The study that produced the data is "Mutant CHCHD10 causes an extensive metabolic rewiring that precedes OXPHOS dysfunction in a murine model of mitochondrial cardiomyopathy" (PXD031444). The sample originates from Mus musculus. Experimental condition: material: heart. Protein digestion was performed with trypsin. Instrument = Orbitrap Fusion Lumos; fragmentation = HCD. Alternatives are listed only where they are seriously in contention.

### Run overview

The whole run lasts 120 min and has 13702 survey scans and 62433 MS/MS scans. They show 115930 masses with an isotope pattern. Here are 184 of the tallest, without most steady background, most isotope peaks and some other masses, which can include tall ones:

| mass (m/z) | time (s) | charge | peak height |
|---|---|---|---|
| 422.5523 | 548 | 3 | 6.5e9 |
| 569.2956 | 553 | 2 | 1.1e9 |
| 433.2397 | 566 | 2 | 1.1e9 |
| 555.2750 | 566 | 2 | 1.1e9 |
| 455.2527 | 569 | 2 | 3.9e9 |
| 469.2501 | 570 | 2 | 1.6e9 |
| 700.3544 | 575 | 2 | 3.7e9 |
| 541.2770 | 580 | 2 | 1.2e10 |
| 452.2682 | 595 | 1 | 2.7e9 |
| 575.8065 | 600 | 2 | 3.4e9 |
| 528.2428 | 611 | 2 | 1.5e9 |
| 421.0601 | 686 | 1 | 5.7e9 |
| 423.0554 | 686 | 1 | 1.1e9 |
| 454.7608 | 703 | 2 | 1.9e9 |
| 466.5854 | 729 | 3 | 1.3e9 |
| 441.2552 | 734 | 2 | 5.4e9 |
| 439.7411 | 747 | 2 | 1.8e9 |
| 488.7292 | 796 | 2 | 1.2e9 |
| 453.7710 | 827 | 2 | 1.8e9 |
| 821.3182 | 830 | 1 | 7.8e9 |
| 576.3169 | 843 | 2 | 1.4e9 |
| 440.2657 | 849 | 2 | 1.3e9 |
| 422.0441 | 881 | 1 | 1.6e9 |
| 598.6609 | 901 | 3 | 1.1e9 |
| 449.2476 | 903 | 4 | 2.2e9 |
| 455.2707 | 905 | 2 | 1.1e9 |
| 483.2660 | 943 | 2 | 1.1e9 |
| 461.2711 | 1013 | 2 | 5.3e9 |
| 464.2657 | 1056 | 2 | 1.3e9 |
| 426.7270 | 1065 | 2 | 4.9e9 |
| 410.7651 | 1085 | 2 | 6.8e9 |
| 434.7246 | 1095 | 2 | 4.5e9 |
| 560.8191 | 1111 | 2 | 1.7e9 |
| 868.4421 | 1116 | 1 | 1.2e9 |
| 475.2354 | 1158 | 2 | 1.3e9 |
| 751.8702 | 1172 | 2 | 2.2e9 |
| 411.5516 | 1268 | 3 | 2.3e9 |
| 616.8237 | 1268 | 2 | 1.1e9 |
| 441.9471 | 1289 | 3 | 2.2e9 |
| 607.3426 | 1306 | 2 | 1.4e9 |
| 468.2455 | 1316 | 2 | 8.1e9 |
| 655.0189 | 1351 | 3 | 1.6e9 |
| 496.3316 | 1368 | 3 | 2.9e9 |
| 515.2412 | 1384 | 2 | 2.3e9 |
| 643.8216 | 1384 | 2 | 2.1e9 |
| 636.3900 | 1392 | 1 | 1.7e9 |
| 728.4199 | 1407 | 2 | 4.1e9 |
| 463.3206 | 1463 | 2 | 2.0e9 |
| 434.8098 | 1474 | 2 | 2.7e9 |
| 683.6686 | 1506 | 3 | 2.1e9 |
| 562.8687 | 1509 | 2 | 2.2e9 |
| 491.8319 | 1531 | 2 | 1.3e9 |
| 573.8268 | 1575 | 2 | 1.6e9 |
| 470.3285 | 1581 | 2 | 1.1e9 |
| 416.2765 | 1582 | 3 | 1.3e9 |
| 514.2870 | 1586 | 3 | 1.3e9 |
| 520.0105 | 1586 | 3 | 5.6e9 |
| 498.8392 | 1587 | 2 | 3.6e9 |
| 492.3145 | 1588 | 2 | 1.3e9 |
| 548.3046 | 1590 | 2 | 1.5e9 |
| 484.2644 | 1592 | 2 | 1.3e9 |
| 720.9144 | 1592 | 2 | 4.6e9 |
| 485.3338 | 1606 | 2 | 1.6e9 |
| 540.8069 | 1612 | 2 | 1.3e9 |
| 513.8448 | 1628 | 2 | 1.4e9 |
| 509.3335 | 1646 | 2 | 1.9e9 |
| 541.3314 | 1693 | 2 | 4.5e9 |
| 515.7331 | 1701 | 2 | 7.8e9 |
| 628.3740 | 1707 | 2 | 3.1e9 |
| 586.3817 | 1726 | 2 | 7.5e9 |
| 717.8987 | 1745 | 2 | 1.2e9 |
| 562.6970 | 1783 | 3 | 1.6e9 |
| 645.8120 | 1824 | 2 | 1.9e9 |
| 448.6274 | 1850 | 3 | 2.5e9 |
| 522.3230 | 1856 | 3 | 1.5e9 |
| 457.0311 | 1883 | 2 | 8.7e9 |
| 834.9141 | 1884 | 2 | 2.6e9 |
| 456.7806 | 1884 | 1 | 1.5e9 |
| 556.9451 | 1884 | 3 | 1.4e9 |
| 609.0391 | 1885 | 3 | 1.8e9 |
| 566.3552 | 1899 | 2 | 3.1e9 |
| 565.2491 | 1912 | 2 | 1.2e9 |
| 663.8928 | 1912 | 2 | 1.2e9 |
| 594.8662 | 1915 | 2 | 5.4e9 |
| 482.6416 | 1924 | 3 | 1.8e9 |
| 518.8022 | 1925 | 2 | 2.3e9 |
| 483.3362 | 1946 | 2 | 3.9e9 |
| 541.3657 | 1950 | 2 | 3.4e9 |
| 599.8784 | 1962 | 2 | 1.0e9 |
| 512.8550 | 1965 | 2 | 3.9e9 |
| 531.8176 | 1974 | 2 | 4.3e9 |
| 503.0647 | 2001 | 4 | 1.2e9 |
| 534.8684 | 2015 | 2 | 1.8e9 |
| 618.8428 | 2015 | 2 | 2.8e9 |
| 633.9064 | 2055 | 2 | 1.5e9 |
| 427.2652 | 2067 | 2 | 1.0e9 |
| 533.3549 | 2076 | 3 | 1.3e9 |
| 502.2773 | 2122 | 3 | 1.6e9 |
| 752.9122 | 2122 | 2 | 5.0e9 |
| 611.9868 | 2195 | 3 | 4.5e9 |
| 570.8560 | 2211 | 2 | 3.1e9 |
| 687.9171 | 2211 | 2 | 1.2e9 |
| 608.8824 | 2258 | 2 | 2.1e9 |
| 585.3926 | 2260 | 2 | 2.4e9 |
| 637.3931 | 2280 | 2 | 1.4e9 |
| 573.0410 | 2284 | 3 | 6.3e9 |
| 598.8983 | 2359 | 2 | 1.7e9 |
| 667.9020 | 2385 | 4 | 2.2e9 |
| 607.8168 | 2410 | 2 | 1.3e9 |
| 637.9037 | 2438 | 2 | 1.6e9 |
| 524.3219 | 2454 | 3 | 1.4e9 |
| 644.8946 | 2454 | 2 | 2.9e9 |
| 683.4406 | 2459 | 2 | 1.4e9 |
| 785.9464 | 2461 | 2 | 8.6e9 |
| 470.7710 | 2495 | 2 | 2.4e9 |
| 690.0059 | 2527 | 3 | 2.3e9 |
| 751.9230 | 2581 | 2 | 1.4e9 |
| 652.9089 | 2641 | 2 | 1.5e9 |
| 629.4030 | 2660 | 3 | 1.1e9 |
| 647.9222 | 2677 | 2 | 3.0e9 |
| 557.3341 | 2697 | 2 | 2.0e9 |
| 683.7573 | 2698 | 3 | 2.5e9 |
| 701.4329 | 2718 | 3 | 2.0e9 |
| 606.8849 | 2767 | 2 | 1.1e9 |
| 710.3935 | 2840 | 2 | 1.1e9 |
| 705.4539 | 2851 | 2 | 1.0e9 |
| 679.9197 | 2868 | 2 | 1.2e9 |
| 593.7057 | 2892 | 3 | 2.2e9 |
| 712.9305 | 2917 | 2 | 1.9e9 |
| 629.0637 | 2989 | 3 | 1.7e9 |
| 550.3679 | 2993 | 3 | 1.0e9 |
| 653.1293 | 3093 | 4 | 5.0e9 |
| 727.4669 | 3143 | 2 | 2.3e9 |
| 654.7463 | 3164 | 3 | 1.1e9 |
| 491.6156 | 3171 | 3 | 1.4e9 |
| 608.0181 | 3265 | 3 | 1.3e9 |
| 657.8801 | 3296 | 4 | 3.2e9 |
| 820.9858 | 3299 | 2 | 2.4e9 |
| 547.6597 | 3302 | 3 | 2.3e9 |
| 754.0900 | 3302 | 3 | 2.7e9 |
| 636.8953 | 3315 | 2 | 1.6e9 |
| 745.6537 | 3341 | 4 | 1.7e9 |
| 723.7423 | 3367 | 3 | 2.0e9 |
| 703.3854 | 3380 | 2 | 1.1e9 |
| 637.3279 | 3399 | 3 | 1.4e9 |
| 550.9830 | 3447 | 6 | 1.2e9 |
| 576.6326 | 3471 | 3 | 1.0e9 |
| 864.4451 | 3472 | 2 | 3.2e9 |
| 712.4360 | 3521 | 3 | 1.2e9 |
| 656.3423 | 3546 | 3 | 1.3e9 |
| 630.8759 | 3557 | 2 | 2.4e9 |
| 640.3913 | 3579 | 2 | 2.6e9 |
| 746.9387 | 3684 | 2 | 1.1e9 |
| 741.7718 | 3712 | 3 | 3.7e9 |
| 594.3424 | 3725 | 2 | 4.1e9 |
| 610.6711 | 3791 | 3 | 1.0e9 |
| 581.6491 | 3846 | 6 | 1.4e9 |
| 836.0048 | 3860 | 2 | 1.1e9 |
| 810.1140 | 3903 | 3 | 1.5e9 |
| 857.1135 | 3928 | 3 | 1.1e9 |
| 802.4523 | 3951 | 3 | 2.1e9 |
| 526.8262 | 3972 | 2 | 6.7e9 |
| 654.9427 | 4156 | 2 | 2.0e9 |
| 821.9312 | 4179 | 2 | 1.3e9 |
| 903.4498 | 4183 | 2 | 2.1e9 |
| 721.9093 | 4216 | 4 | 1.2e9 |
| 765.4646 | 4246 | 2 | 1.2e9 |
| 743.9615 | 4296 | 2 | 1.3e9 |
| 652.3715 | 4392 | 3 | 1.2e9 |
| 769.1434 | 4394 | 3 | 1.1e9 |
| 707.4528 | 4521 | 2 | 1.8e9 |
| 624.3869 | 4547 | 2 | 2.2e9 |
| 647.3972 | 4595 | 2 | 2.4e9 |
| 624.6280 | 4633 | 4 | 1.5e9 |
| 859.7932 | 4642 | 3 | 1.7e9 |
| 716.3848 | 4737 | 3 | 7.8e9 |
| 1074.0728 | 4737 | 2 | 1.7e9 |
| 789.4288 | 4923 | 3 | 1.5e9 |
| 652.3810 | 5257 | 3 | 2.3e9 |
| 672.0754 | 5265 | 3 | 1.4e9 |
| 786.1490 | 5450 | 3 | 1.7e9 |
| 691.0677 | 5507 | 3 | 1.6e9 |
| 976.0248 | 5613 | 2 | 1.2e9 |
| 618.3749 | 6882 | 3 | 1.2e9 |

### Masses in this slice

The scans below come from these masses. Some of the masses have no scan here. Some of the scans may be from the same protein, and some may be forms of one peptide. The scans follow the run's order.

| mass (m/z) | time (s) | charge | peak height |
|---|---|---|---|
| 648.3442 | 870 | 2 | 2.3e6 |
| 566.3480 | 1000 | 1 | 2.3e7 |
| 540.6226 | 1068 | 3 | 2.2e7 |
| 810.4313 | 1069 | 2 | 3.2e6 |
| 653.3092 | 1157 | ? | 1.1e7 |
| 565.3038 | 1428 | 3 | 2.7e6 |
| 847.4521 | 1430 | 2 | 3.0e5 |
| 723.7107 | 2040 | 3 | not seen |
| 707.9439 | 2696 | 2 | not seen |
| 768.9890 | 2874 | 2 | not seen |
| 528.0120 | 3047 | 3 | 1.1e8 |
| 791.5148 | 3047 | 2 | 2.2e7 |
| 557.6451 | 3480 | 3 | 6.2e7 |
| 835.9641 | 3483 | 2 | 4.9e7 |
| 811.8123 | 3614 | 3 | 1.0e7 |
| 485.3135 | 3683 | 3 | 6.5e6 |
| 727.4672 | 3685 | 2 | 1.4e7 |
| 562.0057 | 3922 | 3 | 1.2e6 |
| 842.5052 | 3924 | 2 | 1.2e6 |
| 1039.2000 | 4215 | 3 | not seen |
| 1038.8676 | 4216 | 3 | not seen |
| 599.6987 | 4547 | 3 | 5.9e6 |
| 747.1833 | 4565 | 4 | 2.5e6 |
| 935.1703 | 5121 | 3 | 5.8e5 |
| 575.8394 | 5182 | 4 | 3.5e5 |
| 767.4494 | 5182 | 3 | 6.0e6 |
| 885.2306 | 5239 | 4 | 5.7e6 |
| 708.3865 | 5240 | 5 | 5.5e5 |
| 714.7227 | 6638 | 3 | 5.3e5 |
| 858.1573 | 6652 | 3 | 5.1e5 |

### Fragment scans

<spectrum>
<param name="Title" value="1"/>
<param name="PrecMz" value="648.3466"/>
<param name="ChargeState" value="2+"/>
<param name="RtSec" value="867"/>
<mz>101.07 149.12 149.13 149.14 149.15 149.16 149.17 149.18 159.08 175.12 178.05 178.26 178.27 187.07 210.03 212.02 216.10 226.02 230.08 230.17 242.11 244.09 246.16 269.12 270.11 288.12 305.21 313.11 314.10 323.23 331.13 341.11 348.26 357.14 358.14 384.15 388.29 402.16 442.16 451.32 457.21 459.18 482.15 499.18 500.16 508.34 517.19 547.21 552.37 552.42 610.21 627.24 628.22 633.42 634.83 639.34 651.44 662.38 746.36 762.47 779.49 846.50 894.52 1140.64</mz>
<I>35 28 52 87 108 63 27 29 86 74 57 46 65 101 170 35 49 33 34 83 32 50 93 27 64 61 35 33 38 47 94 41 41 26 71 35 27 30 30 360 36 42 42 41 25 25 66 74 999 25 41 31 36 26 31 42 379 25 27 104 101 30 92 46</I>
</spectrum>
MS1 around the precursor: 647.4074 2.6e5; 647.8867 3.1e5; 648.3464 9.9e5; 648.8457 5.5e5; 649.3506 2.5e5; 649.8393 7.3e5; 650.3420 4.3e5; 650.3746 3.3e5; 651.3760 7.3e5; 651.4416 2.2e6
Assigned peaks: 451.32 -> y1, 552.37 -> y2, 651.44 -> y3, 779.49 -> y4, 894.52 -> y5, 187.07 -> b2, 288.12 -> b3, 402.16 -> b4, 517.19 -> b5, 633.42 -> y3-18, 762.47 -> y4-17, 270.11 -> b3-18, 384.15 -> b4-18, 499.18 -> b5-18, 500.16 -> b5-17, 627.24 -> b6-18, 628.22 -> b6-17, 159.08 -> a2, 639.34 -> p-18^2, 216.10 -> internal-TN, 230.08 -> internal-ND, 244.09 -> internal-DQ, 313.11 -> internal-TND-18, 331.13 -> internal-TND, 358.14 -> internal-NDQ, 459.18 -> internal-TNDQ, 101.07 -> imm(Q), 305.21 -> cleaved tag
Ranked matches:
1. DATNDQVTK[+304.2071] (high, 99%)
Source protein: Isocitrate dehydrogenase [NADP] cytoplasmic (Idh1, O88844)

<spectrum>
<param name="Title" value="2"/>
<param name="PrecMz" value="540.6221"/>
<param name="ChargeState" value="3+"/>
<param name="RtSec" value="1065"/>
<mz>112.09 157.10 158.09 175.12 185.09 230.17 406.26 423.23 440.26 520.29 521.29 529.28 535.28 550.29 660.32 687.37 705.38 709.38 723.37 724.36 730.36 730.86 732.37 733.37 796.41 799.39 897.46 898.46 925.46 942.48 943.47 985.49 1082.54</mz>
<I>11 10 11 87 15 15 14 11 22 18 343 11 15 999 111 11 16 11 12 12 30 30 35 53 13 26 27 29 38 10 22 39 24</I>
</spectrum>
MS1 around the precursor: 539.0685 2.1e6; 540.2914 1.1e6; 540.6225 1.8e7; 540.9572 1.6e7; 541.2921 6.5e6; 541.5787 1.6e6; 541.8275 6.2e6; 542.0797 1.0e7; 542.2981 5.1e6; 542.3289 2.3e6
Assigned peaks: 175.12 -> y1, 660.32 -> y5, 550.29 -> y9^2, 406.26 -> b1, 521.29 -> b2, 705.38 -> b4, 723.37 -> b10^2, 158.09 -> y1-17, 799.39 -> y6-17, 898.46 -> y7-17, 985.49 -> y8-17, 1082.54 -> y9-17, 687.37 -> b4-18, 157.10 -> internal-PS-28, 185.09 -> internal-PS, 440.26 -> internal-PSVR, 112.09 -> imm(R-17)
Ranked matches:
1. [+304.2071]-TDPSVRPMQER (high, 99%)
Source protein: OCIA domain-containing protein 1 (Ociad1, Q9CRD0)

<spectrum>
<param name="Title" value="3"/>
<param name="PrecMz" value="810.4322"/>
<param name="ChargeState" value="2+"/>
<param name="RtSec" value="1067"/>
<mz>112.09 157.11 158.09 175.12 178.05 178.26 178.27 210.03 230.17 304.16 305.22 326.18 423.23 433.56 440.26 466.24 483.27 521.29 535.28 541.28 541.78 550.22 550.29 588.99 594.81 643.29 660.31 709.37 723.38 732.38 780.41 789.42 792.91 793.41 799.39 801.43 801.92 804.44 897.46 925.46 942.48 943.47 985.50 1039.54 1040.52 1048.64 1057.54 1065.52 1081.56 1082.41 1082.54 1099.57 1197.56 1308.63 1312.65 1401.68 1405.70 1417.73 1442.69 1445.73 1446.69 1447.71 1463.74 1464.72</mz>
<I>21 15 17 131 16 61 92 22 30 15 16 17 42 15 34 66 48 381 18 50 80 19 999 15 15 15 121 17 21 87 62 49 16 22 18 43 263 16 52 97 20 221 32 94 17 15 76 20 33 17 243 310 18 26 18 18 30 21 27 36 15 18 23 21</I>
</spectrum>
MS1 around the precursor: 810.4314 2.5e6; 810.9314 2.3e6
Same neutral mass as scan 2, in a different charge state and at about the same time. Shared peaks include scan 2's b2, b10^2, y1, y5 and y9^2.
Assigned peaks: 175.12 -> y1, 304.16 -> y2, 660.31 -> y5, 1099.57 -> y9, 550.29 -> y9^2, 521.29 -> b2, 804.44 -> b5, 1445.73 -> b10, 723.38 -> b10^2, 157.11 -> y1-18, 158.09 -> y1-17, 643.29 -> y5-17, 799.39 -> y6-17, 985.50 -> y8-17, 1081.56 -> y9-18, 1082.54 -> y9-17, 541.28 -> y9-18^2, 541.78 -> y9-17^2, 1197.56 -> y10-17, 801.43 -> p-18^2, 801.92 -> p-17^2, 440.26 -> internal-PSVR, 112.09 -> imm(R-17), 305.22 -> cleaved tag
Ranked matches:
1. [+304.2071]-TDPSVRPMQER (fairly high, 95%)
Source protein: OCIA domain-containing protein 1 (Ociad1, Q9CRD0)

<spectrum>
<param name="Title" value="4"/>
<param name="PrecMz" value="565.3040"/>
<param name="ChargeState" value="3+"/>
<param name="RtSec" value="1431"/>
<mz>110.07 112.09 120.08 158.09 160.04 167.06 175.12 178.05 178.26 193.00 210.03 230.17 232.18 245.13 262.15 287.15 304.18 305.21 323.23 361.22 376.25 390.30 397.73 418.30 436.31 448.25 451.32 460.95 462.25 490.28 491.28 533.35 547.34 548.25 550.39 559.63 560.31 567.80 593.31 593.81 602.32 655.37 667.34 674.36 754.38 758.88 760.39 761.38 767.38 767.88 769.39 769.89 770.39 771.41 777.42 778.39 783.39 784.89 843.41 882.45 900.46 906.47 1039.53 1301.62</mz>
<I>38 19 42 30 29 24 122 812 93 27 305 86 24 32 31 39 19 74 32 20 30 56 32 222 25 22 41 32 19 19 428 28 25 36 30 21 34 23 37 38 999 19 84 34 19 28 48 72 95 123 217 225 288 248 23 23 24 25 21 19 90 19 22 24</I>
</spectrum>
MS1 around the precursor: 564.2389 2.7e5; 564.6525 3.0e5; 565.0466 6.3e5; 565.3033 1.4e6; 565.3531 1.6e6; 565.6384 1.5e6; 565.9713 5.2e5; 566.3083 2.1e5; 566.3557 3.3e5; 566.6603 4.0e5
Assigned peaks: 175.12 -> y1, 262.15 -> y2, 361.22 -> y3, 560.31 -> y5, 674.36 -> y6, 771.41 -> y7, 900.46 -> y8, 602.32 -> y10^2, 376.25 -> b1, 491.28 -> b2, 397.73 -> b4^2, 462.25 -> b5^2, 567.80 -> b7^2, 667.34 -> b9^2, 158.09 -> y1-17, 245.13 -> y2-17, 754.38 -> y7-17, 882.45 -> y8-18, 1039.53 -> y9-17, 593.31 -> y10-18^2, 593.81 -> y10-17^2, 1301.62 -> y11-17, 777.42 -> b4-17, 906.47 -> b5-17, 559.63 -> p-17^3, 304.18 -> internal-FR, 112.09 -> imm(R-17), 120.08 -> imm(F), 305.21 -> cleaved tag
Ranked matches:
1. [+304.2071]-ADFREPNAQVSR (high, 99%)
Source protein: OCIA domain-containing protein 1 (Ociad1, Q9CRD0)

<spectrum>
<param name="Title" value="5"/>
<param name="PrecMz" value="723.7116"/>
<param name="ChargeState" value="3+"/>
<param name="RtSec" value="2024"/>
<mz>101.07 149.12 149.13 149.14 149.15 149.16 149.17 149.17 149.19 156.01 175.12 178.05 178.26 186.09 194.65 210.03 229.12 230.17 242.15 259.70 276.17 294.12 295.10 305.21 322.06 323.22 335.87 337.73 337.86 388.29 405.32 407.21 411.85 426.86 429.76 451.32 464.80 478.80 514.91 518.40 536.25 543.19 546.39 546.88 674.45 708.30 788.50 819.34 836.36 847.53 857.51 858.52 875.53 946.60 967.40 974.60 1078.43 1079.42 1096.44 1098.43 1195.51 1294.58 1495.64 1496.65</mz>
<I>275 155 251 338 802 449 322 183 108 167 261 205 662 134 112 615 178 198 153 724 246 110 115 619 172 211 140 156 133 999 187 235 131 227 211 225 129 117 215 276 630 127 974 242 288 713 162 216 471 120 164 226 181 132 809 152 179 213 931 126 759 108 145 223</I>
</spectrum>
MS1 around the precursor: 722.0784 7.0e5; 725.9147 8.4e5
Assigned peaks: 175.12 -> y1, 276.17 -> y2, 407.21 -> y3, 536.25 -> y4, 708.30 -> y6, 836.36 -> y7, 967.40 -> y8, 1096.44 -> y9, 1195.51 -> y10, 1294.58 -> y11, 1495.64 -> y14, 546.39 -> b2, 674.45 -> b3, 337.73 -> b3^2, 788.50 -> b5, 875.53 -> b6, 974.60 -> b7, 819.34 -> y7-17, 1078.43 -> y9-18, 1079.42 -> y9-17, 857.51 -> b6-18, 478.80 -> b7-18^2, 405.32 -> a1, 518.40 -> a2, 847.53 -> a6, 946.60 -> a7, 186.09 -> internal-QG, 229.12 -> internal-VE, 242.15 -> internal-IQ, 101.07 -> imm(Q), 305.21 -> cleaved tag, 1496.65 -> y14+i
Ranked matches:
1. K[+304.2071]IQGGSVVEMQGDEMTR (fairly high, 90%)
Source protein: Isocitrate dehydrogenase [NADP] cytoplasmic (Idh1, O88844)

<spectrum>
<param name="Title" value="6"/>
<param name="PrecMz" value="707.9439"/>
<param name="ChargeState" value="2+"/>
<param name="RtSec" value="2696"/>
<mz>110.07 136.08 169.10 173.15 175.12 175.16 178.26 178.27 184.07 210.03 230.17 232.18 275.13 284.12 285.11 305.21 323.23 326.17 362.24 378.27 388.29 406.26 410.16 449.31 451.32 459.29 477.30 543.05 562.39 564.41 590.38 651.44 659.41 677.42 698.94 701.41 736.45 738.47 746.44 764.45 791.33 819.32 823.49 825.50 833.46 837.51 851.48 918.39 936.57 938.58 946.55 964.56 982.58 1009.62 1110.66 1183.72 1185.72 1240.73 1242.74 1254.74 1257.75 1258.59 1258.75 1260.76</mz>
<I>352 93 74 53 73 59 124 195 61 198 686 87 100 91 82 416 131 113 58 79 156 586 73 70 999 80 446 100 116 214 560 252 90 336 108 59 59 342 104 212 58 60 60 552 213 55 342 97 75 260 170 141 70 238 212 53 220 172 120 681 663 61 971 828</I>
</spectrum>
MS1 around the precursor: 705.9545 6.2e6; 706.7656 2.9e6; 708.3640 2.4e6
Assigned peaks: 451.32 -> y1, 564.41 -> y2, 651.44 -> y3, 738.47 -> y4, 825.50 -> y5, 938.58 -> y6, 1009.62 -> y7, 406.26 -> b1, 477.30 -> b2, 590.38 -> b3, 677.42 -> b4, 764.45 -> b5, 851.48 -> b6, 964.56 -> b7, 459.29 -> b2-18, 659.41 -> b4-18, 746.44 -> b5-18, 833.46 -> b6-18, 946.55 -> b7-18, 378.27 -> a1, 449.31 -> a2, 562.39 -> a3, 736.45 -> a5, 823.49 -> a6, 936.57 -> a7, 698.94 -> p-18^2, 305.21 -> cleaved tag
Ranked matches:
1. [+304.2071]-TALSSSLK[+304.2071] (high, 99%)
Source protein: Lipoyl amidotransferase LIPT1, mitochondrial (Lipt1, Q8VCM4)

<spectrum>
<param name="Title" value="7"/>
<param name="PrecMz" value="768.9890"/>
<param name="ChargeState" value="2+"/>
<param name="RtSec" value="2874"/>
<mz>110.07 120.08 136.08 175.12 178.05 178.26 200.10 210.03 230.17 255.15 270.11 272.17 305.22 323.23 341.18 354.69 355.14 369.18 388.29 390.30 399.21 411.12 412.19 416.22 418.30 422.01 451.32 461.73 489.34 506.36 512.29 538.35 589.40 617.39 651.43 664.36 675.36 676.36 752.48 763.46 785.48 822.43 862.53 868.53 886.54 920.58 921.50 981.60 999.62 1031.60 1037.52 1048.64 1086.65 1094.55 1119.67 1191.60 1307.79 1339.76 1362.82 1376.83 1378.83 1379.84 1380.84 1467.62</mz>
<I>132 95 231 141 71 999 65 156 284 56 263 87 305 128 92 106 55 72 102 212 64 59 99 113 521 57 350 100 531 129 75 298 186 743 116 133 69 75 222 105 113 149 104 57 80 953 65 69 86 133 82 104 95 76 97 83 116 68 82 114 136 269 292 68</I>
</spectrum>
Assigned peaks: 451.32 -> y1, 538.35 -> y2, 651.43 -> y3, 752.48 -> y4, 920.58 -> y6, 1048.64 -> y7, 1119.67 -> y8, 418.30 -> b1, 489.34 -> b2, 617.39 -> b3, 785.48 -> b5, 886.54 -> b6, 999.62 -> b7, 1086.65 -> b8, 1031.60 -> y7-17, 868.53 -> b6-18, 981.60 -> b7-18, 390.30 -> a1, 589.40 -> a3, 200.10 -> internal-AQ, 305.22 -> cleaved tag
Ranked matches:
1. [+304.2071]-LAQPATLSK[+304.2071] (high, 99%)
Source protein: Vitamin K-dependent protein C (Proc, P33587)

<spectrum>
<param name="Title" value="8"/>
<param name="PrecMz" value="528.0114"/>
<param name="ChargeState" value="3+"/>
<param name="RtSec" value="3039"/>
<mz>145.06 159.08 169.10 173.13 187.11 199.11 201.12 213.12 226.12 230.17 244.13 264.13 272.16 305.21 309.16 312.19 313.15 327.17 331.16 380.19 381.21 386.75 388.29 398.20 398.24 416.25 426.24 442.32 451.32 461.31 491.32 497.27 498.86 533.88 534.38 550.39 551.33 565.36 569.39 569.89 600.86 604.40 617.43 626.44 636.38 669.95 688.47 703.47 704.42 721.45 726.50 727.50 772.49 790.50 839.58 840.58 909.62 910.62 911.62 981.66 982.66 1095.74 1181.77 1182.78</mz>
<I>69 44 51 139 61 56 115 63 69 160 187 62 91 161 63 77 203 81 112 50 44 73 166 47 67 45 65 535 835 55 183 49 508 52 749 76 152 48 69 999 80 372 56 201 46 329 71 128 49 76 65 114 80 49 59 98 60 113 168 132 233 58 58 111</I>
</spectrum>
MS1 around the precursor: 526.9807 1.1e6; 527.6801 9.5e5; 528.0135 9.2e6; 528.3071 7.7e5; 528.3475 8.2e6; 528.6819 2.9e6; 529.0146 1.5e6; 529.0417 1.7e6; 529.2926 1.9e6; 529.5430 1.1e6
Assigned peaks: 451.32 -> y1, 442.32 -> y2^2, 498.86 -> y3^2, 534.38 -> y4^2, 569.89 -> y5^2, 626.44 -> y6^2, 669.95 -> y7^2, 145.06 -> b2, 244.13 -> b3, 331.16 -> b4, 226.12 -> b3-18, 313.15 -> b4-18, 426.24 -> b5-18, 497.27 -> b6-18, 169.10 -> internal-VS-18, 173.13 -> internal-SL-28, 187.11 -> internal-VS, 201.12 -> internal-SL, 272.16 -> internal-SLA, 617.43 -> internal-ALK[+304.2071], 688.47 -> internal-AALK[+304.2071], 305.21 -> cleaved tag
Ranked matches:
1. SGVSLAALK[+304.2071]K[+304.2071] (high, 99%)
Source protein: Histone H1.2 (H1-2, P15864) (or a close relative)

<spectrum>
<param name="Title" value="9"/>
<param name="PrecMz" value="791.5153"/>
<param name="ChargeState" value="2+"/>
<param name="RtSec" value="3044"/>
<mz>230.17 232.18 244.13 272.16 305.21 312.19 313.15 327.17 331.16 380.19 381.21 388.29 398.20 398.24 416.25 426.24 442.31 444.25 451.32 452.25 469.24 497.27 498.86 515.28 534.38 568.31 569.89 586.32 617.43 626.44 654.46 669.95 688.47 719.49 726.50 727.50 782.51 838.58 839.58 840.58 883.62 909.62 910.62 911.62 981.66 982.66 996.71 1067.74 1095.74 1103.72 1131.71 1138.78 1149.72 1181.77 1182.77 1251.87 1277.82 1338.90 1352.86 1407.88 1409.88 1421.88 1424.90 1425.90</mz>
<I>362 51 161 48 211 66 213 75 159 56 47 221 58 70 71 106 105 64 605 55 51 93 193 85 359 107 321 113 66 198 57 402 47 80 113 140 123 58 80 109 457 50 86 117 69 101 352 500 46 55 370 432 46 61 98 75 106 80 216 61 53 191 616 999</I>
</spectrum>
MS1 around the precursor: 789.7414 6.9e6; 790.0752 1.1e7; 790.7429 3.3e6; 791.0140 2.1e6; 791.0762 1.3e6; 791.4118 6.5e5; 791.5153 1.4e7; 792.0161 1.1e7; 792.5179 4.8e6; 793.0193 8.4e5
Same neutral mass as scan 8, in a different charge state and at about the same time. Shared peaks include scan 8's b3, b4, y1, y5^2, y6^2 and y7^2.
Assigned peaks: 451.32 -> y1, 883.62 -> y2, 996.71 -> y3, 1067.74 -> y4, 1138.78 -> y5, 569.89 -> y5^2, 1251.87 -> y6, 626.44 -> y6^2, 1338.90 -> y7, 669.95 -> y7^2, 719.49 -> y8^2, 244.13 -> b3, 331.16 -> b4, 444.25 -> b5, 515.28 -> b6, 586.32 -> b7, 1131.71 -> b9, 313.15 -> b4-18, 426.24 -> b5-18, 497.27 -> b6-18, 568.31 -> b7-18, 416.25 -> a5, 1103.72 -> a9, 782.51 -> p-18^2, 272.16 -> internal-SLA, 617.43 -> internal-ALK[+304.2071], 688.47 -> internal-AALK[+304.2071], 305.21 -> cleaved tag
Ranked matches:
1. SGVSLAALK[+304.2071]K[+304.2071] (high, 99%)
Source protein: Histone H1.2 (H1-2, P15864) (or a close relative)

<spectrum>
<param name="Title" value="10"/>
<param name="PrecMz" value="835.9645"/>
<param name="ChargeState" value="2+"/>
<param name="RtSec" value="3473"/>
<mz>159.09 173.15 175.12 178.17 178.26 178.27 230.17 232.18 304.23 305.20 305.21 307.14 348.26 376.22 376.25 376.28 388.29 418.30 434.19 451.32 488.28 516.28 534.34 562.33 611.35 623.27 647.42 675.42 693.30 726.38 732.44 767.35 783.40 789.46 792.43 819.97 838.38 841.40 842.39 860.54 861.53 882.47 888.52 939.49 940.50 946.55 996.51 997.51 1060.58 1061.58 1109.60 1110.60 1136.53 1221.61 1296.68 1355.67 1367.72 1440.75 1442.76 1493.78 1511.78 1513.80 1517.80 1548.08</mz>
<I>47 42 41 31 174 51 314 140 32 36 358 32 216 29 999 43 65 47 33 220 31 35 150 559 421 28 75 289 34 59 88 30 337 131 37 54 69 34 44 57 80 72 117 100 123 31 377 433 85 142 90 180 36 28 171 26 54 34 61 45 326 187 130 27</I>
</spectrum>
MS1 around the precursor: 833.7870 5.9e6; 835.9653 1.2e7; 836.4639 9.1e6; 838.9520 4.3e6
Assigned peaks: 451.32 -> y1, 611.35 -> y2, 726.38 -> y3, 783.40 -> y4, 882.47 -> y5, 939.49 -> y6, 996.51 -> y7, 1109.60 -> y8, 376.25 -> b1, 562.33 -> b2, 675.42 -> b3, 732.44 -> b4, 789.46 -> b5, 888.52 -> b6, 1060.58 -> b8, 348.26 -> a1, 534.34 -> a2, 647.42 -> a3, 860.54 -> a6, 159.09 -> imm(W), 305.21 -> cleaved tag, 997.51 -> y7+i
Ranked matches:
1. [+304.2071]-AWIGGVGDC[+57.0215]K[+304.2071] (high, 99%)
Source protein: Branched-chain-amino-acid aminotransferase, mitochondrial (Bcat2, O35855)

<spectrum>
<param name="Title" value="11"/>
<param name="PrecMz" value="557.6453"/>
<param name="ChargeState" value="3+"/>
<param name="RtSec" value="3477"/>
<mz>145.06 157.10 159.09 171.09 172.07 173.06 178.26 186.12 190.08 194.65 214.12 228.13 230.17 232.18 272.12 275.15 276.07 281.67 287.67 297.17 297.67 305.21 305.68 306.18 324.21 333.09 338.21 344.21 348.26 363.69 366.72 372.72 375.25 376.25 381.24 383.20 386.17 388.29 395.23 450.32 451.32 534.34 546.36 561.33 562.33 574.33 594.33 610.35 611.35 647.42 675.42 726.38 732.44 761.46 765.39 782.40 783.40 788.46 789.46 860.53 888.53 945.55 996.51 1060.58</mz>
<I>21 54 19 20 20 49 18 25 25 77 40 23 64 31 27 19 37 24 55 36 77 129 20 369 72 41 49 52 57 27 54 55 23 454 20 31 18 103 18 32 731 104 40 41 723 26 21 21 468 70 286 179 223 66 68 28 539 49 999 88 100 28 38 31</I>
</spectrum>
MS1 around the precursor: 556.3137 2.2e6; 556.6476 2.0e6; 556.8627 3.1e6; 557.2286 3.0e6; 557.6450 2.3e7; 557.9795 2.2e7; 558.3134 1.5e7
Same neutral mass as scan 10, at another charge and at about the same time. Recurring here: scan 10's b5, b6, b8, y1, y2, y3, y4 and y7.
Assigned peaks: 451.32 -> y1, 611.35 -> y2, 306.18 -> y2^2, 726.38 -> y3, 363.69 -> y3^2, 783.40 -> y4, 996.51 -> y7, 376.25 -> b1, 562.33 -> b2, 675.42 -> b3, 732.44 -> b4, 789.46 -> b5, 888.53 -> b6, 945.55 -> b7, 1060.58 -> b8, 594.33 -> y2-17, 297.67 -> y2-17^2, 765.39 -> y4-18, 383.20 -> y4-18^2, 348.26 -> a1, 534.34 -> a2, 647.42 -> a3, 761.46 -> a5, 860.53 -> a6, 145.06 -> internal-GD-28, 157.10 -> internal-GV, 173.06 -> internal-GD, 214.12 -> internal-GGV, 228.13 -> internal-IGG, 272.12 -> internal-VGD, 276.07 -> internal-DC[+57.0215], 333.09 -> internal-GDC[+57.0215], 159.09 -> imm(W), 305.21 -> cleaved tag
Ranked matches:
1. [+304.2071]-AWIGGVGDC[+57.0215]K[+304.2071] (high, 99%)
Source protein: Branched-chain-amino-acid aminotransferase, mitochondrial (Bcat2, O35855)

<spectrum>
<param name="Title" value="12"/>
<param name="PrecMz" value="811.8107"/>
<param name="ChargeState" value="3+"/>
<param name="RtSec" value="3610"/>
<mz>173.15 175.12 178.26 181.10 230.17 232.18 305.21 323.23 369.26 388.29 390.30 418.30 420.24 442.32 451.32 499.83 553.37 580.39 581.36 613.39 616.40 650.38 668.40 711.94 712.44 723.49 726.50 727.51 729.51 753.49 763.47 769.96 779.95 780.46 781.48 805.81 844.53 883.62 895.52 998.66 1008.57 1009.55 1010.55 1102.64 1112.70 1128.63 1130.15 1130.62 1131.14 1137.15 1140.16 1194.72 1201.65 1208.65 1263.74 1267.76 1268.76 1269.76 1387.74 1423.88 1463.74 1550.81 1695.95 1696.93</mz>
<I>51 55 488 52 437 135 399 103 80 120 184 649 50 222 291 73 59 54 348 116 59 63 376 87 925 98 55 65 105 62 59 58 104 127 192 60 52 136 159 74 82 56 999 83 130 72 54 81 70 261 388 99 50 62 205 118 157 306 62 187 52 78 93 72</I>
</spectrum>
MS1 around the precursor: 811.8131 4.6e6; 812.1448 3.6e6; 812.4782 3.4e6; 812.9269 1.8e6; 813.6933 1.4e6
Assigned peaks: 451.32 -> y1, 883.62 -> y2, 442.32 -> y2^2, 998.66 -> y3, 499.83 -> y3^2, 1112.70 -> y4, 613.39 -> y5^2, 1423.88 -> y7, 712.44 -> y7^2, 769.96 -> y8^2, 1008.57 -> y12^2, 418.30 -> b1, 581.36 -> b2, 668.40 -> b3, 781.48 -> b4, 895.52 -> b5, 1010.55 -> b6, 1208.65 -> b8, 1550.81 -> b11, 650.38 -> b3-18, 763.47 -> b4-18, 390.30 -> a1, 553.37 -> a2, 753.49 -> a4, 805.81 -> p-18^3, 305.21 -> cleaved tag
Ranked matches:
1. [+304.2071]-LYSLNDPTLNDK[+304.2071]K[+304.2071] (high, 99%)
Source protein: Popeye domain-containing protein 1 (Popdc1, Q9ES83)

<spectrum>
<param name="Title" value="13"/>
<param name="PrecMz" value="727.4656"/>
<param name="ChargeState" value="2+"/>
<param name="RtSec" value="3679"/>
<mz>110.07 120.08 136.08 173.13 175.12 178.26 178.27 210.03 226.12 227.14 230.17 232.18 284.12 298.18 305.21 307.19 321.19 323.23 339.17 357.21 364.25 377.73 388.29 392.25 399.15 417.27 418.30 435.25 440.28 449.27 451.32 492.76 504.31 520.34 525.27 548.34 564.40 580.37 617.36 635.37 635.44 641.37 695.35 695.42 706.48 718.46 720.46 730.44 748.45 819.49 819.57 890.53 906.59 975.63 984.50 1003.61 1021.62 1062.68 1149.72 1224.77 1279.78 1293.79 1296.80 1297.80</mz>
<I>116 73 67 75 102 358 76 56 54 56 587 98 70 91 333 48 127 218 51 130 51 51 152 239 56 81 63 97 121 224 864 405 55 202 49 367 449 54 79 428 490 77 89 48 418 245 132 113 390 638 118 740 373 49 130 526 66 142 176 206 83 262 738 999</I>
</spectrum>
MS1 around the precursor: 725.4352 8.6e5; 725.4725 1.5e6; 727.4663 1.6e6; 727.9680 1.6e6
Assigned peaks: 451.32 -> y1, 564.40 -> y2, 635.44 -> y3, 706.48 -> y4, 819.57 -> y5, 906.59 -> y6, 1062.68 -> y8, 392.25 -> b1, 449.27 -> b2, 548.34 -> b3, 635.37 -> b4, 748.45 -> b5, 819.49 -> b6, 890.53 -> b7, 1003.61 -> b8, 617.36 -> b4-18, 730.44 -> b5-18, 364.25 -> a1, 520.34 -> a3, 720.46 -> a5, 718.46 -> p-18^2, 357.21 -> internal-GVSL, 305.21 -> cleaved tag
Ranked matches:
1. [+304.2071]-SGVSLAALK[+304.2071] (high, 99%)
Source protein: Histone H1.2 (H1-2, P15864) (or a close relative)

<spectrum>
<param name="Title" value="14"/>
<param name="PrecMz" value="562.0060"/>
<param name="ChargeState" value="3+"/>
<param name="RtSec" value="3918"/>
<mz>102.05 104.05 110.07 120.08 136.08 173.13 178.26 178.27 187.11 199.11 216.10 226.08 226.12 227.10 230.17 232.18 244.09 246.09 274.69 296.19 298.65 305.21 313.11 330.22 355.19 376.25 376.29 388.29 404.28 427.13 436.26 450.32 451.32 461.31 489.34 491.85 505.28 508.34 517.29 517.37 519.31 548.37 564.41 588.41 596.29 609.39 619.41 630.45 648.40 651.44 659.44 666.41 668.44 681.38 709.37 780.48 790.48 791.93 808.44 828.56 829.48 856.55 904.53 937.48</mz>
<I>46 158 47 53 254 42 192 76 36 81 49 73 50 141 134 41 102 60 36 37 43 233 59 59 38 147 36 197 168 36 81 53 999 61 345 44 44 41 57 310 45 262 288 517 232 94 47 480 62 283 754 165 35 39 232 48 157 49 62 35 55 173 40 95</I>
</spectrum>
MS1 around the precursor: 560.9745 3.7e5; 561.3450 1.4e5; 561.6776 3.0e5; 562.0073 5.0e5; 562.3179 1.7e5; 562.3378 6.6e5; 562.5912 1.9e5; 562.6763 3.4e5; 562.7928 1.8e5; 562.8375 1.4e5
Assigned peaks: 451.32 -> y1, 564.41 -> y2, 651.44 -> y3, 780.48 -> y4, 376.25 -> b1, 489.34 -> b2, 588.41 -> b3, 659.44 -> b4, 790.48 -> b5, 904.53 -> b6, 216.10 -> internal-NE-28, 226.08 -> internal-NE-18, 244.09 -> internal-NE, 246.09 -> internal-MN, 102.05 -> imm(E), 104.05 -> imm(M), 305.21 -> cleaved tag
Ranked matches:
1. [+304.2071]-ALVAMNESLK[+304.2071] (high, 99%)
Source protein: Coiled-coil domain-containing protein 93 (Ccdc93, Q7TQK5)

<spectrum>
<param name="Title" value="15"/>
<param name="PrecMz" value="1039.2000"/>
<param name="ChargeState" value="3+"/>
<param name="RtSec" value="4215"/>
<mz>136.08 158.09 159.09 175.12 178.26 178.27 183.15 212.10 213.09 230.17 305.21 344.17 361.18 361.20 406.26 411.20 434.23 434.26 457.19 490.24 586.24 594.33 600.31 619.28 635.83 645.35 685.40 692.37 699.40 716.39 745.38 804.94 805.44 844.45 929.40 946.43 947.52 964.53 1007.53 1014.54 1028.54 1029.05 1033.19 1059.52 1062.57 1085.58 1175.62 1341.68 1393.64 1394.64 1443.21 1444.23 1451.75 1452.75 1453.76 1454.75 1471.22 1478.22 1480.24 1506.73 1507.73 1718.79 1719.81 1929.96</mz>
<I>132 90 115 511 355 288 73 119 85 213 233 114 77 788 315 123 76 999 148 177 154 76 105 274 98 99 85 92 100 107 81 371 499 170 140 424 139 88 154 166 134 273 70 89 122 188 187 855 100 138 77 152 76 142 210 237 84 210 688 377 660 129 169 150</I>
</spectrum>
Assigned peaks: 175.12 -> y1, 361.20 -> y2, 490.24 -> y3, 619.28 -> y4, 946.43 -> y7, 1059.52 -> y8, 1393.64 -> y12, 1506.73 -> y13, 1718.79 -> y15, 434.26 -> b1, 645.35 -> b3, 716.39 -> b4, 844.45 -> b5, 804.94 -> b12^2, 1028.54 -> b17^2, 158.09 -> y1-17, 344.17 -> y2-17, 929.40 -> y7-17, 1175.62 -> b20-17^2, 406.26 -> a1, 1033.19 -> p-17^3, 212.10 -> internal-PN, 213.09 -> internal-PD, 411.20 -> internal-PNAQ, 457.19 -> internal-PTEE, 586.24 -> internal-PTEEE, 136.08 -> imm(Y), 159.09 -> imm(W), 305.21 -> cleaved tag, 805.44 -> b12^2+i, 1029.05 -> b17^2+i, 1394.64 -> y12+i, 1507.73 -> y13+i
Ranked matches:
1. [+304.2071]-EPNAQVSRPIPDIGGGYIPTEEEWR with an M+1 precursor (medium, 65%)
2. [+304.2071]-EPNAQ[+0.9840]VSRPIPDIGGGYIPTEEEWR (very low, 5%)
Source protein: OCIA domain-containing protein 1 (Ociad1, Q9CRD0), if the peptide is right

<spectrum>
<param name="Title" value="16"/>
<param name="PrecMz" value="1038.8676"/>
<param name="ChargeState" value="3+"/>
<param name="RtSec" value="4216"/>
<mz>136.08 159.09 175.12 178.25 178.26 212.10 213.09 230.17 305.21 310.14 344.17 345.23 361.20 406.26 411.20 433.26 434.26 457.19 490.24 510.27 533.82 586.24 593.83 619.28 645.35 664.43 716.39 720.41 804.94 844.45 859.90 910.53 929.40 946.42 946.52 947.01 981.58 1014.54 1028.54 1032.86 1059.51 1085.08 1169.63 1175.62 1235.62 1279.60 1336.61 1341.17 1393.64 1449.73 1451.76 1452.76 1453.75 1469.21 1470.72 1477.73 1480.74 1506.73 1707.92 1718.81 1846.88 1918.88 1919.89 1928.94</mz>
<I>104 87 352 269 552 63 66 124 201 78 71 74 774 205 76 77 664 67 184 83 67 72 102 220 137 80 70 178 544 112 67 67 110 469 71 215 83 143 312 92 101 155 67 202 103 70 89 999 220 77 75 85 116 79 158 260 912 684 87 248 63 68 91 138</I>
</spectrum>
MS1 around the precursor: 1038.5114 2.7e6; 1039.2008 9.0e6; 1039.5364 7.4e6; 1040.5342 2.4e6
Assigned peaks: 175.12 -> y1, 361.20 -> y2, 490.24 -> y3, 619.28 -> y4, 946.42 -> y7, 1059.51 -> y8, 1279.60 -> y10, 1336.61 -> y11, 1393.64 -> y12, 1506.73 -> y13, 1718.81 -> y15, 859.90 -> y15^2, 1928.94 -> y17, 1235.62 -> y22^2, 1341.17 -> y24^2, 434.26 -> b1, 645.35 -> b3, 716.39 -> b4, 844.45 -> b5, 593.83 -> b8^2, 804.94 -> b12^2, 947.01 -> b16^2, 1028.54 -> b17^2, 1085.08 -> b18^2, 1470.72 -> b24^2, 344.17 -> y2-17, 929.40 -> y7-17, 1169.63 -> b8-17, 1175.62 -> b20-17^2, 406.26 -> a1, 1032.86 -> p-18^3, 212.10 -> internal-PN, 213.09 -> internal-PD, 411.20 -> internal-PNAQ, 457.19 -> internal-PTEE, 510.27 -> internal-PNAQV, 586.24 -> internal-PTEEE, 136.08 -> imm(Y), 159.09 -> imm(W), 305.21 -> cleaved tag
Ranked matches:
1. [+304.2071]-EPNAQVSRPIPDIGGGYIPTEEEWR (high, 99%)
Source protein: OCIA domain-containing protein 1 (Ociad1, Q9CRD0)

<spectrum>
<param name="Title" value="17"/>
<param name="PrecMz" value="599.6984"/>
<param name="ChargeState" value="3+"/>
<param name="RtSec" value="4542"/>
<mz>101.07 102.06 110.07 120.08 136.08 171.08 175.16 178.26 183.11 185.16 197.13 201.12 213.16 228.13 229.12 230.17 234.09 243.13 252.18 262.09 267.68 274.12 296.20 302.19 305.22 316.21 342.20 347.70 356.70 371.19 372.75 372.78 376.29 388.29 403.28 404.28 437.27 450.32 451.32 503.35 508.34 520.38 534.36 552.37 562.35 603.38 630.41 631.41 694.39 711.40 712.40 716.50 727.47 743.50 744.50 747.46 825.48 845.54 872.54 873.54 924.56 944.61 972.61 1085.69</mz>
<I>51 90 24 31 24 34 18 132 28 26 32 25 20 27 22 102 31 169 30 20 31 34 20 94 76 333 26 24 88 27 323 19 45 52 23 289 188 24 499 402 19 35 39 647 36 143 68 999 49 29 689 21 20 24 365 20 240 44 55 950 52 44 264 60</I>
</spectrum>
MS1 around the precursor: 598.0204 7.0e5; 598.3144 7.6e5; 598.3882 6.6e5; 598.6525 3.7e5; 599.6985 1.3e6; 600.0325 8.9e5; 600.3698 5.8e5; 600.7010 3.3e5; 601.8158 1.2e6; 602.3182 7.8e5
Assigned peaks: 451.32 -> y1, 552.37 -> y2, 712.40 -> y3, 356.70 -> y3^2, 825.48 -> y4, 924.56 -> y5, 404.28 -> b1, 503.35 -> b2, 631.41 -> b3, 744.50 -> b4, 873.54 -> b5, 972.61 -> b6, 1085.69 -> b7, 534.36 -> y2-18, 267.68 -> y2-18^2, 694.39 -> y3-18, 347.70 -> y3-18^2, 727.47 -> b4-17, 376.29 -> a1, 716.50 -> a4, 845.54 -> a5, 944.61 -> a6, 185.16 -> internal-VL-28, 201.12 -> internal-EV-28, 213.16 -> internal-VL, 228.13 -> internal-VQ, 229.12 -> internal-EV, 234.09 -> internal-C[+57.0215]T-28, 243.13 -> internal-LE, 262.09 -> internal-C[+57.0215]T, 274.12 -> internal-LC[+57.0215], 342.20 -> internal-LEV, 371.19 -> internal-QLE, 101.07 -> imm(Q), 102.06 -> imm(E), 305.22 -> cleaved tag
Ranked matches:
1. [+304.2071]-VVQLEVLC[+57.0215]TK[+304.2071] (high, 99%)
Source protein: 5'-nucleotidase (Nt5e, Q61503)

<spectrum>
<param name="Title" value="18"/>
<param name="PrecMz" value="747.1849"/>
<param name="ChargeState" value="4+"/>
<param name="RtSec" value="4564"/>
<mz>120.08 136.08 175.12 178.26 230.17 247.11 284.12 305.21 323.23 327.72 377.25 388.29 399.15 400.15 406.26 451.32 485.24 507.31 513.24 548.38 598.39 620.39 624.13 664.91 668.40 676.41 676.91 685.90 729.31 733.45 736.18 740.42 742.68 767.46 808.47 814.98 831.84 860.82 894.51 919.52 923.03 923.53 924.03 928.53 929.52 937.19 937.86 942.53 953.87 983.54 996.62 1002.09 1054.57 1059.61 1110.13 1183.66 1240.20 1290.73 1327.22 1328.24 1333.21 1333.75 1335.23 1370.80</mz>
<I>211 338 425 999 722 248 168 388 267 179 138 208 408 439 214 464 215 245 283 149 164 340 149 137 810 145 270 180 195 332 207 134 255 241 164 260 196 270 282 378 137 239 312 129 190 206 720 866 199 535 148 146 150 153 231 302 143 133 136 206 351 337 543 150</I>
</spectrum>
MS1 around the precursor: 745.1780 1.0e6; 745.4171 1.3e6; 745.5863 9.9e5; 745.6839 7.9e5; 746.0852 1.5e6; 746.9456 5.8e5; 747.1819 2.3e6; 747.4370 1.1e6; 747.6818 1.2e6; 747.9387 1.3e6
Assigned peaks: 175.12 -> y1, 996.62 -> y5, 1370.80 -> y9, 685.90 -> y9^2, 1002.09 -> y12^2, 668.40 -> y12^3, 1059.61 -> y13^2, 1110.13 -> y14^2, 740.42 -> y14^3, 1183.66 -> y15^2, 1240.20 -> y16^2, 1290.73 -> y17^2, 860.82 -> y17^3, 406.26 -> b1, 507.31 -> b2, 620.39 -> b3, 767.46 -> b4, 983.54 -> b6, 1054.57 -> b7, 808.47 -> b9^2, 937.86 -> b17^3, 742.68 -> p-18^4, 120.08 -> imm(F), 305.21 -> cleaved tag
Ranked matches:
1. [+304.2071]-TTIFTDAK[+304.2071]ESSTVFELK[+304.2071]R (high, 99%)
Source protein: Elongin-B (Elob, P62869)

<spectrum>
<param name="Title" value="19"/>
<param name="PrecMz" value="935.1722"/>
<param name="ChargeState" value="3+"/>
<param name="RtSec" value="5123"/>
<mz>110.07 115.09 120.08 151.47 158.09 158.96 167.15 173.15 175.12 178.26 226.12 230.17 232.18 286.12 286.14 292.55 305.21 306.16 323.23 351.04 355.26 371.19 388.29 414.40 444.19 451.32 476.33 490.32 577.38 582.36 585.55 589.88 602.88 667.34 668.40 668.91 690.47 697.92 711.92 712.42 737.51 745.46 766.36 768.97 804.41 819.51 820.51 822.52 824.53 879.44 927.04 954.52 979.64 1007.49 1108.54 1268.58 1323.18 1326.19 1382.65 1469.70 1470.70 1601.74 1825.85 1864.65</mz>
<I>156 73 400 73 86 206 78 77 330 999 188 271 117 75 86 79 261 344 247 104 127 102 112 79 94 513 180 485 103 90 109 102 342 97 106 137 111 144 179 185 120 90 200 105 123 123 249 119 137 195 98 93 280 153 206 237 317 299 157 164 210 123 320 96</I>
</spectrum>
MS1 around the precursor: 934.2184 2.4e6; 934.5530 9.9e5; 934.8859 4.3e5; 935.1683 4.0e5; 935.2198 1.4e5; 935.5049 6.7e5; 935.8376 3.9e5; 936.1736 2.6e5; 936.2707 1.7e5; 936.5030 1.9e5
Assigned peaks: 175.12 -> y1, 306.16 -> y2, 766.36 -> y6, 879.44 -> y7, 1007.49 -> y8, 1108.54 -> y9, 1268.58 -> y10, 737.51 -> b1, 979.64 -> b3, 490.32 -> b3^2, 602.88 -> b5^2, 668.40 -> b6^2, 711.92 -> b7^2, 158.09 -> y1-17, 444.19 -> internal-PQMS, 305.21 -> cleaved tag, 668.91 -> b6^2+i, 712.42 -> b7^2+i
Ranked matches:
1. [+304.2071]-K[+304.2071]LEPQMSLC[+57.0215]TQISMLEMR (high, 99%)
Source protein: Popeye domain-containing protein 1 (Popdc1, Q9ES83)

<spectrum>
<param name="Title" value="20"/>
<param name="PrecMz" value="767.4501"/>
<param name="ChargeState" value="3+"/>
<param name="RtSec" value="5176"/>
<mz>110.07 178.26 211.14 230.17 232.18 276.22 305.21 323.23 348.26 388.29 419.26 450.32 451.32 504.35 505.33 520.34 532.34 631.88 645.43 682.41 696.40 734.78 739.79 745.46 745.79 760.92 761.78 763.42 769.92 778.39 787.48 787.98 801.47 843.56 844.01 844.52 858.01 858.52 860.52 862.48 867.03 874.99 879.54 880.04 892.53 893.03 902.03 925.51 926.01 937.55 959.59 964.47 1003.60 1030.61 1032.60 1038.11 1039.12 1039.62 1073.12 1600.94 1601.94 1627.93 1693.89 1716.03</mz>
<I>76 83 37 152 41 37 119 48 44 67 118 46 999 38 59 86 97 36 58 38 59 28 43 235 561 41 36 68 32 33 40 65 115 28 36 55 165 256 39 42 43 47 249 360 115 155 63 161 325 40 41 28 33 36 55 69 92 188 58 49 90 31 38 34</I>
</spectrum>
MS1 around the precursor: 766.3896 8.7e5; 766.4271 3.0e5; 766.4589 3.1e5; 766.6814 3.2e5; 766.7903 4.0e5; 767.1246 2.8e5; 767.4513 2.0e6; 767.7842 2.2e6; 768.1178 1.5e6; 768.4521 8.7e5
Assigned peaks: 451.32 -> y1, 419.26 -> b1, 532.34 -> b2, 645.43 -> b3, 860.52 -> b6, 959.59 -> b7, 631.88 -> b9^2, 696.40 -> b10^2, 504.35 -> a2, 305.21 -> cleaved tag
Ranked matches:
1. [+304.2071]-NILGGTVFREAIIC[+57.0215]K[+304.2071] with an M+1 precursor (fairly high, 90%)
Source protein: Isocitrate dehydrogenase [NADP] cytoplasmic (Idh1, O88844)

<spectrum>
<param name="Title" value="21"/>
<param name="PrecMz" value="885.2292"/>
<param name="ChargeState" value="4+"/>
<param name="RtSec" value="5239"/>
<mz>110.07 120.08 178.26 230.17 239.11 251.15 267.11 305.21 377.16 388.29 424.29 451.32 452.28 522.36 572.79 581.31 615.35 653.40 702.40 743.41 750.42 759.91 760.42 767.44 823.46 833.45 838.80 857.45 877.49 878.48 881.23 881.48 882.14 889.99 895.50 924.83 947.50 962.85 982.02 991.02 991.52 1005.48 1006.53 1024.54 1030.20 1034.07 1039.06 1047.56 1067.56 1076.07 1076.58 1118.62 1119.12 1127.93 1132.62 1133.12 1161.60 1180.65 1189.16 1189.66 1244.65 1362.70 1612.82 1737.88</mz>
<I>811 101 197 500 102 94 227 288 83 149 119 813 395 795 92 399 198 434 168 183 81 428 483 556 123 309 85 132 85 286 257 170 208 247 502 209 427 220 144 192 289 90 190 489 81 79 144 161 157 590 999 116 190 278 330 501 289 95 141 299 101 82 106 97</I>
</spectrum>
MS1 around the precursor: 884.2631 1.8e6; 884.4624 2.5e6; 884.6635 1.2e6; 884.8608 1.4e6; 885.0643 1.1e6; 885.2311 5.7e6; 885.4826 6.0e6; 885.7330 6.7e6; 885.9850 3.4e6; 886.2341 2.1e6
Assigned peaks: 451.32 -> y1, 522.36 -> y2, 653.40 -> y3, 767.44 -> y4, 895.50 -> y5, 1024.54 -> y6, 1161.60 -> y7, 581.31 -> y7^2, 452.28 -> b1, 615.35 -> b2, 743.41 -> b3, 857.45 -> b4, 702.40 -> b6^2, 759.91 -> b7^2, 833.45 -> b8^2, 889.99 -> b9^2, 947.50 -> b10^2, 991.02 -> b11^2, 1047.56 -> b12^2, 1076.07 -> b13^2, 1132.62 -> b14^2, 1189.16 -> b15^2, 838.80 -> b16^3, 750.42 -> y4-17, 878.48 -> y5-17, 1006.53 -> y6-18, 572.79 -> y7-17^2, 881.48 -> b9-17^2, 982.02 -> b11-18^2, 1039.06 -> b12-17^2, 1067.56 -> b13-17^2, 1180.65 -> b15-17^2, 424.29 -> a1, 239.11 -> internal-HE-28, 251.15 -> internal-LH, 267.11 -> internal-HE, 110.07 -> imm(H), 120.08 -> imm(F), 305.21 -> cleaved tag, 760.42 -> b7^2+i, 991.52 -> b11^2+i, 1076.58 -> b13^2+i, 1133.12 -> b14^2+i, 1189.66 -> b15^2+i
Ranked matches:
1. [+304.2071]-FYQNNK[+304.2071]DFIDSLGLLHEQNMAK[+304.2071] (high, 99%)
Source protein: Eukaryotic translation initiation factor 3 subunit M (Eif3m, Q99JX4)

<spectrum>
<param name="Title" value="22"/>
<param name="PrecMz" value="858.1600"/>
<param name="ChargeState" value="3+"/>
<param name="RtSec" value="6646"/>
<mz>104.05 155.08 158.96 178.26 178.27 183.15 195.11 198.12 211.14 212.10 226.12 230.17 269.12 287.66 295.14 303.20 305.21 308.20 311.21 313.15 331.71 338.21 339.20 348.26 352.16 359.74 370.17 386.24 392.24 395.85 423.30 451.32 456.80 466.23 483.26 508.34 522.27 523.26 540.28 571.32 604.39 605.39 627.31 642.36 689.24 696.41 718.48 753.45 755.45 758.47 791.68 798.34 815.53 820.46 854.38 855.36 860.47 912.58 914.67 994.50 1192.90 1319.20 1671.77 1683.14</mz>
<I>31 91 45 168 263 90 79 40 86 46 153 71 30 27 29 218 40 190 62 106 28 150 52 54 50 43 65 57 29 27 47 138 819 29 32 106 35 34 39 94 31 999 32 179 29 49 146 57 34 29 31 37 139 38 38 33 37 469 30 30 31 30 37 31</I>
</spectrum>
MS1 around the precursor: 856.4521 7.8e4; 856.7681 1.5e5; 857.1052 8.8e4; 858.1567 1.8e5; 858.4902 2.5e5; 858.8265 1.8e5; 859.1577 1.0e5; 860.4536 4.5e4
Assigned peaks: nothing assigned
Ranked matches: unknown

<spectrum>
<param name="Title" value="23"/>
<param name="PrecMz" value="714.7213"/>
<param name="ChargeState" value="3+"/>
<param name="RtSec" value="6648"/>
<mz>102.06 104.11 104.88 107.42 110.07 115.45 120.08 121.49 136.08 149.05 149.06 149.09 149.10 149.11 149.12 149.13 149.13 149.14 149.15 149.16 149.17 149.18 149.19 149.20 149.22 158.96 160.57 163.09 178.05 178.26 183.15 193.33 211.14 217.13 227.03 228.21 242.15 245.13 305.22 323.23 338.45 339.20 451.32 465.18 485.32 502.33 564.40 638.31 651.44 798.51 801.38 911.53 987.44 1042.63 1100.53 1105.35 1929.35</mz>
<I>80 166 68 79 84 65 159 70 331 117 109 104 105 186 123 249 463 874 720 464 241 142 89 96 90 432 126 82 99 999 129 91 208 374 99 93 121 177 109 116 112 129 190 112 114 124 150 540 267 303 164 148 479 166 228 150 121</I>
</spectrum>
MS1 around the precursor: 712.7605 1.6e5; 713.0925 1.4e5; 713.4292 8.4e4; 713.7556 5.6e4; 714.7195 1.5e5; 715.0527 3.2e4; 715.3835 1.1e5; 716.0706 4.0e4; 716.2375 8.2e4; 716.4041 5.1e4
Assigned peaks: 564.40 -> y2, 651.44 -> y3, 798.51 -> y4, 1042.63 -> y6, 638.31 -> b3, 801.38 -> b4, 987.44 -> b6, 1100.53 -> b7, 911.53 -> internal-PFFSK[+304.2071], 102.06 -> imm(E), 120.08 -> imm(F), 136.08 -> imm(Y), 305.22 -> cleaved tag
Ranked matches:
1. [+304.2071]-SDMYEGLPFFSK[+304.2071]L (high, 99%)
Source protein: Calcium-independent phospholipase A2-gamma (Pnpla8, Q8K1N1)

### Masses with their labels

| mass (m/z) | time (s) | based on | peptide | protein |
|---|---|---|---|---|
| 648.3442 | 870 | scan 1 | DATNDQVTK[+304.2071] | Idh1 |
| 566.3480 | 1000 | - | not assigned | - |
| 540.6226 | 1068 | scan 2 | [+304.2071]-TDPSVRPMQER | Ociad1 |
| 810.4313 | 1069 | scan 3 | [+304.2071]-TDPSVRPMQER | Ociad1 |
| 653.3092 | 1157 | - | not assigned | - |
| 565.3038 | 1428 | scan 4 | [+304.2071]-ADFREPNAQVSR | Ociad1 |
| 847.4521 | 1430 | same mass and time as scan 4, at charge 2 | [+304.2071]-ADFREPNAQVSR | Ociad1 |
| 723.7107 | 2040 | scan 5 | K[+304.2071]IQGGSVVEMQGDEMTR | Idh1 |
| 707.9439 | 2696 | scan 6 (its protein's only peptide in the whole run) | [+304.2071]-TALSSSLK[+304.2071] | Lipt1 (rests on one peptide) |
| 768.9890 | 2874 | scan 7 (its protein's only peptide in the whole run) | [+304.2071]-LAQPATLSK[+304.2071] | Proc (rests on one peptide) |
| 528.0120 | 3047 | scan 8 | SGVSLAALK[+304.2071]K[+304.2071] | H1-2 (or a close relative) |
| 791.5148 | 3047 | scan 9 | SGVSLAALK[+304.2071]K[+304.2071] | H1-2 (or a close relative) |
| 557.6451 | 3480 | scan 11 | [+304.2071]-AWIGGVGDC[+57.0215]K[+304.2071] | Bcat2 |
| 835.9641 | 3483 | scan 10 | [+304.2071]-AWIGGVGDC[+57.0215]K[+304.2071] | Bcat2 |
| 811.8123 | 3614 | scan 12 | [+304.2071]-LYSLNDPTLNDK[+304.2071]K[+304.2071] | Popdc1 |
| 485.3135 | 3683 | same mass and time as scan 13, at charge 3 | [+304.2071]-SGVSLAALK[+304.2071] | H1-2 (or a close relative) |
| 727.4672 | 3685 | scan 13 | [+304.2071]-SGVSLAALK[+304.2071] | H1-2 (or a close relative) |
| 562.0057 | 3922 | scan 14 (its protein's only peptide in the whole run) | [+304.2071]-ALVAMNESLK[+304.2071] | Ccdc93 (rests on one peptide) |
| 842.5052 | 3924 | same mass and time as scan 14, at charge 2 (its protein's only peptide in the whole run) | [+304.2071]-ALVAMNESLK[+304.2071] | Ccdc93 (rests on one peptide) |
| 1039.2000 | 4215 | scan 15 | [+304.2071]-EPNAQVSRPIPDIGGGYIPTEEEWR with an M+1 precursor (uncertain) | Ociad1, if the peptide is right |
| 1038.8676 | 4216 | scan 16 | [+304.2071]-EPNAQVSRPIPDIGGGYIPTEEEWR | Ociad1 |
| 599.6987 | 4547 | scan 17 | [+304.2071]-VVQLEVLC[+57.0215]TK[+304.2071] | Nt5e |
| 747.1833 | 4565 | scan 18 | [+304.2071]-TTIFTDAK[+304.2071]ESSTVFELK[+304.2071]R | Elob |
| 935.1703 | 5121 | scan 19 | [+304.2071]-K[+304.2071]LEPQMSLC[+57.0215]TQISMLEMR | Popdc1 |
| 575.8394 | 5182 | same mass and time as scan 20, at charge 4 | [+304.2071]-NILGGTVFREAIIC[+57.0215]K[+304.2071] with an M+1 precursor | Idh1 |
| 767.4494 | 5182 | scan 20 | [+304.2071]-NILGGTVFREAIIC[+57.0215]K[+304.2071] with an M+1 precursor | Idh1 |
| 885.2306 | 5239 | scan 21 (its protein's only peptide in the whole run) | [+304.2071]-FYQNNK[+304.2071]DFIDSLGLLHEQNMAK[+304.2071] | Eif3m (rests on one peptide) |
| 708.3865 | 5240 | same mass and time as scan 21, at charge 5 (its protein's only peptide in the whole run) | [+304.2071]-FYQNNK[+304.2071]DFIDSLGLLHEQNMAK[+304.2071] | Eif3m (rests on one peptide) |
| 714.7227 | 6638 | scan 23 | [+304.2071]-SDMYEGLPFFSK[+304.2071]L | Pnpla8 |
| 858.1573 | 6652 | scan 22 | not assigned | - |

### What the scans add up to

- Scans 1, 5 and 20: 3 peptides of Isocitrate dehydrogenase [NADP] cytoplasmic (Idh1, O88844). These scans cover residues 4-20, 50-58 and 101-115 of its 414 residues.
- Scans 2, 3, 4 and 16: 3 peptides of OCIA domain-containing protein 1 (Ociad1, Q9CRD0). These scans cover residues 5-33 and 220-230 of its 247 residues. Scan 15 may belong here too.
- Scans 8, 9 and 13: 2 peptides of Histone H1.2 (H1-2, P15864). These scans cover residues 55-64 of its 212 residues. Each could also come from a close relative.
- Scans 12 and 19: 2 peptides of Popeye domain-containing protein 1 (Popdc1, Q9ES83). These scans cover residues 261-273 and 276-293 of its 358 residues.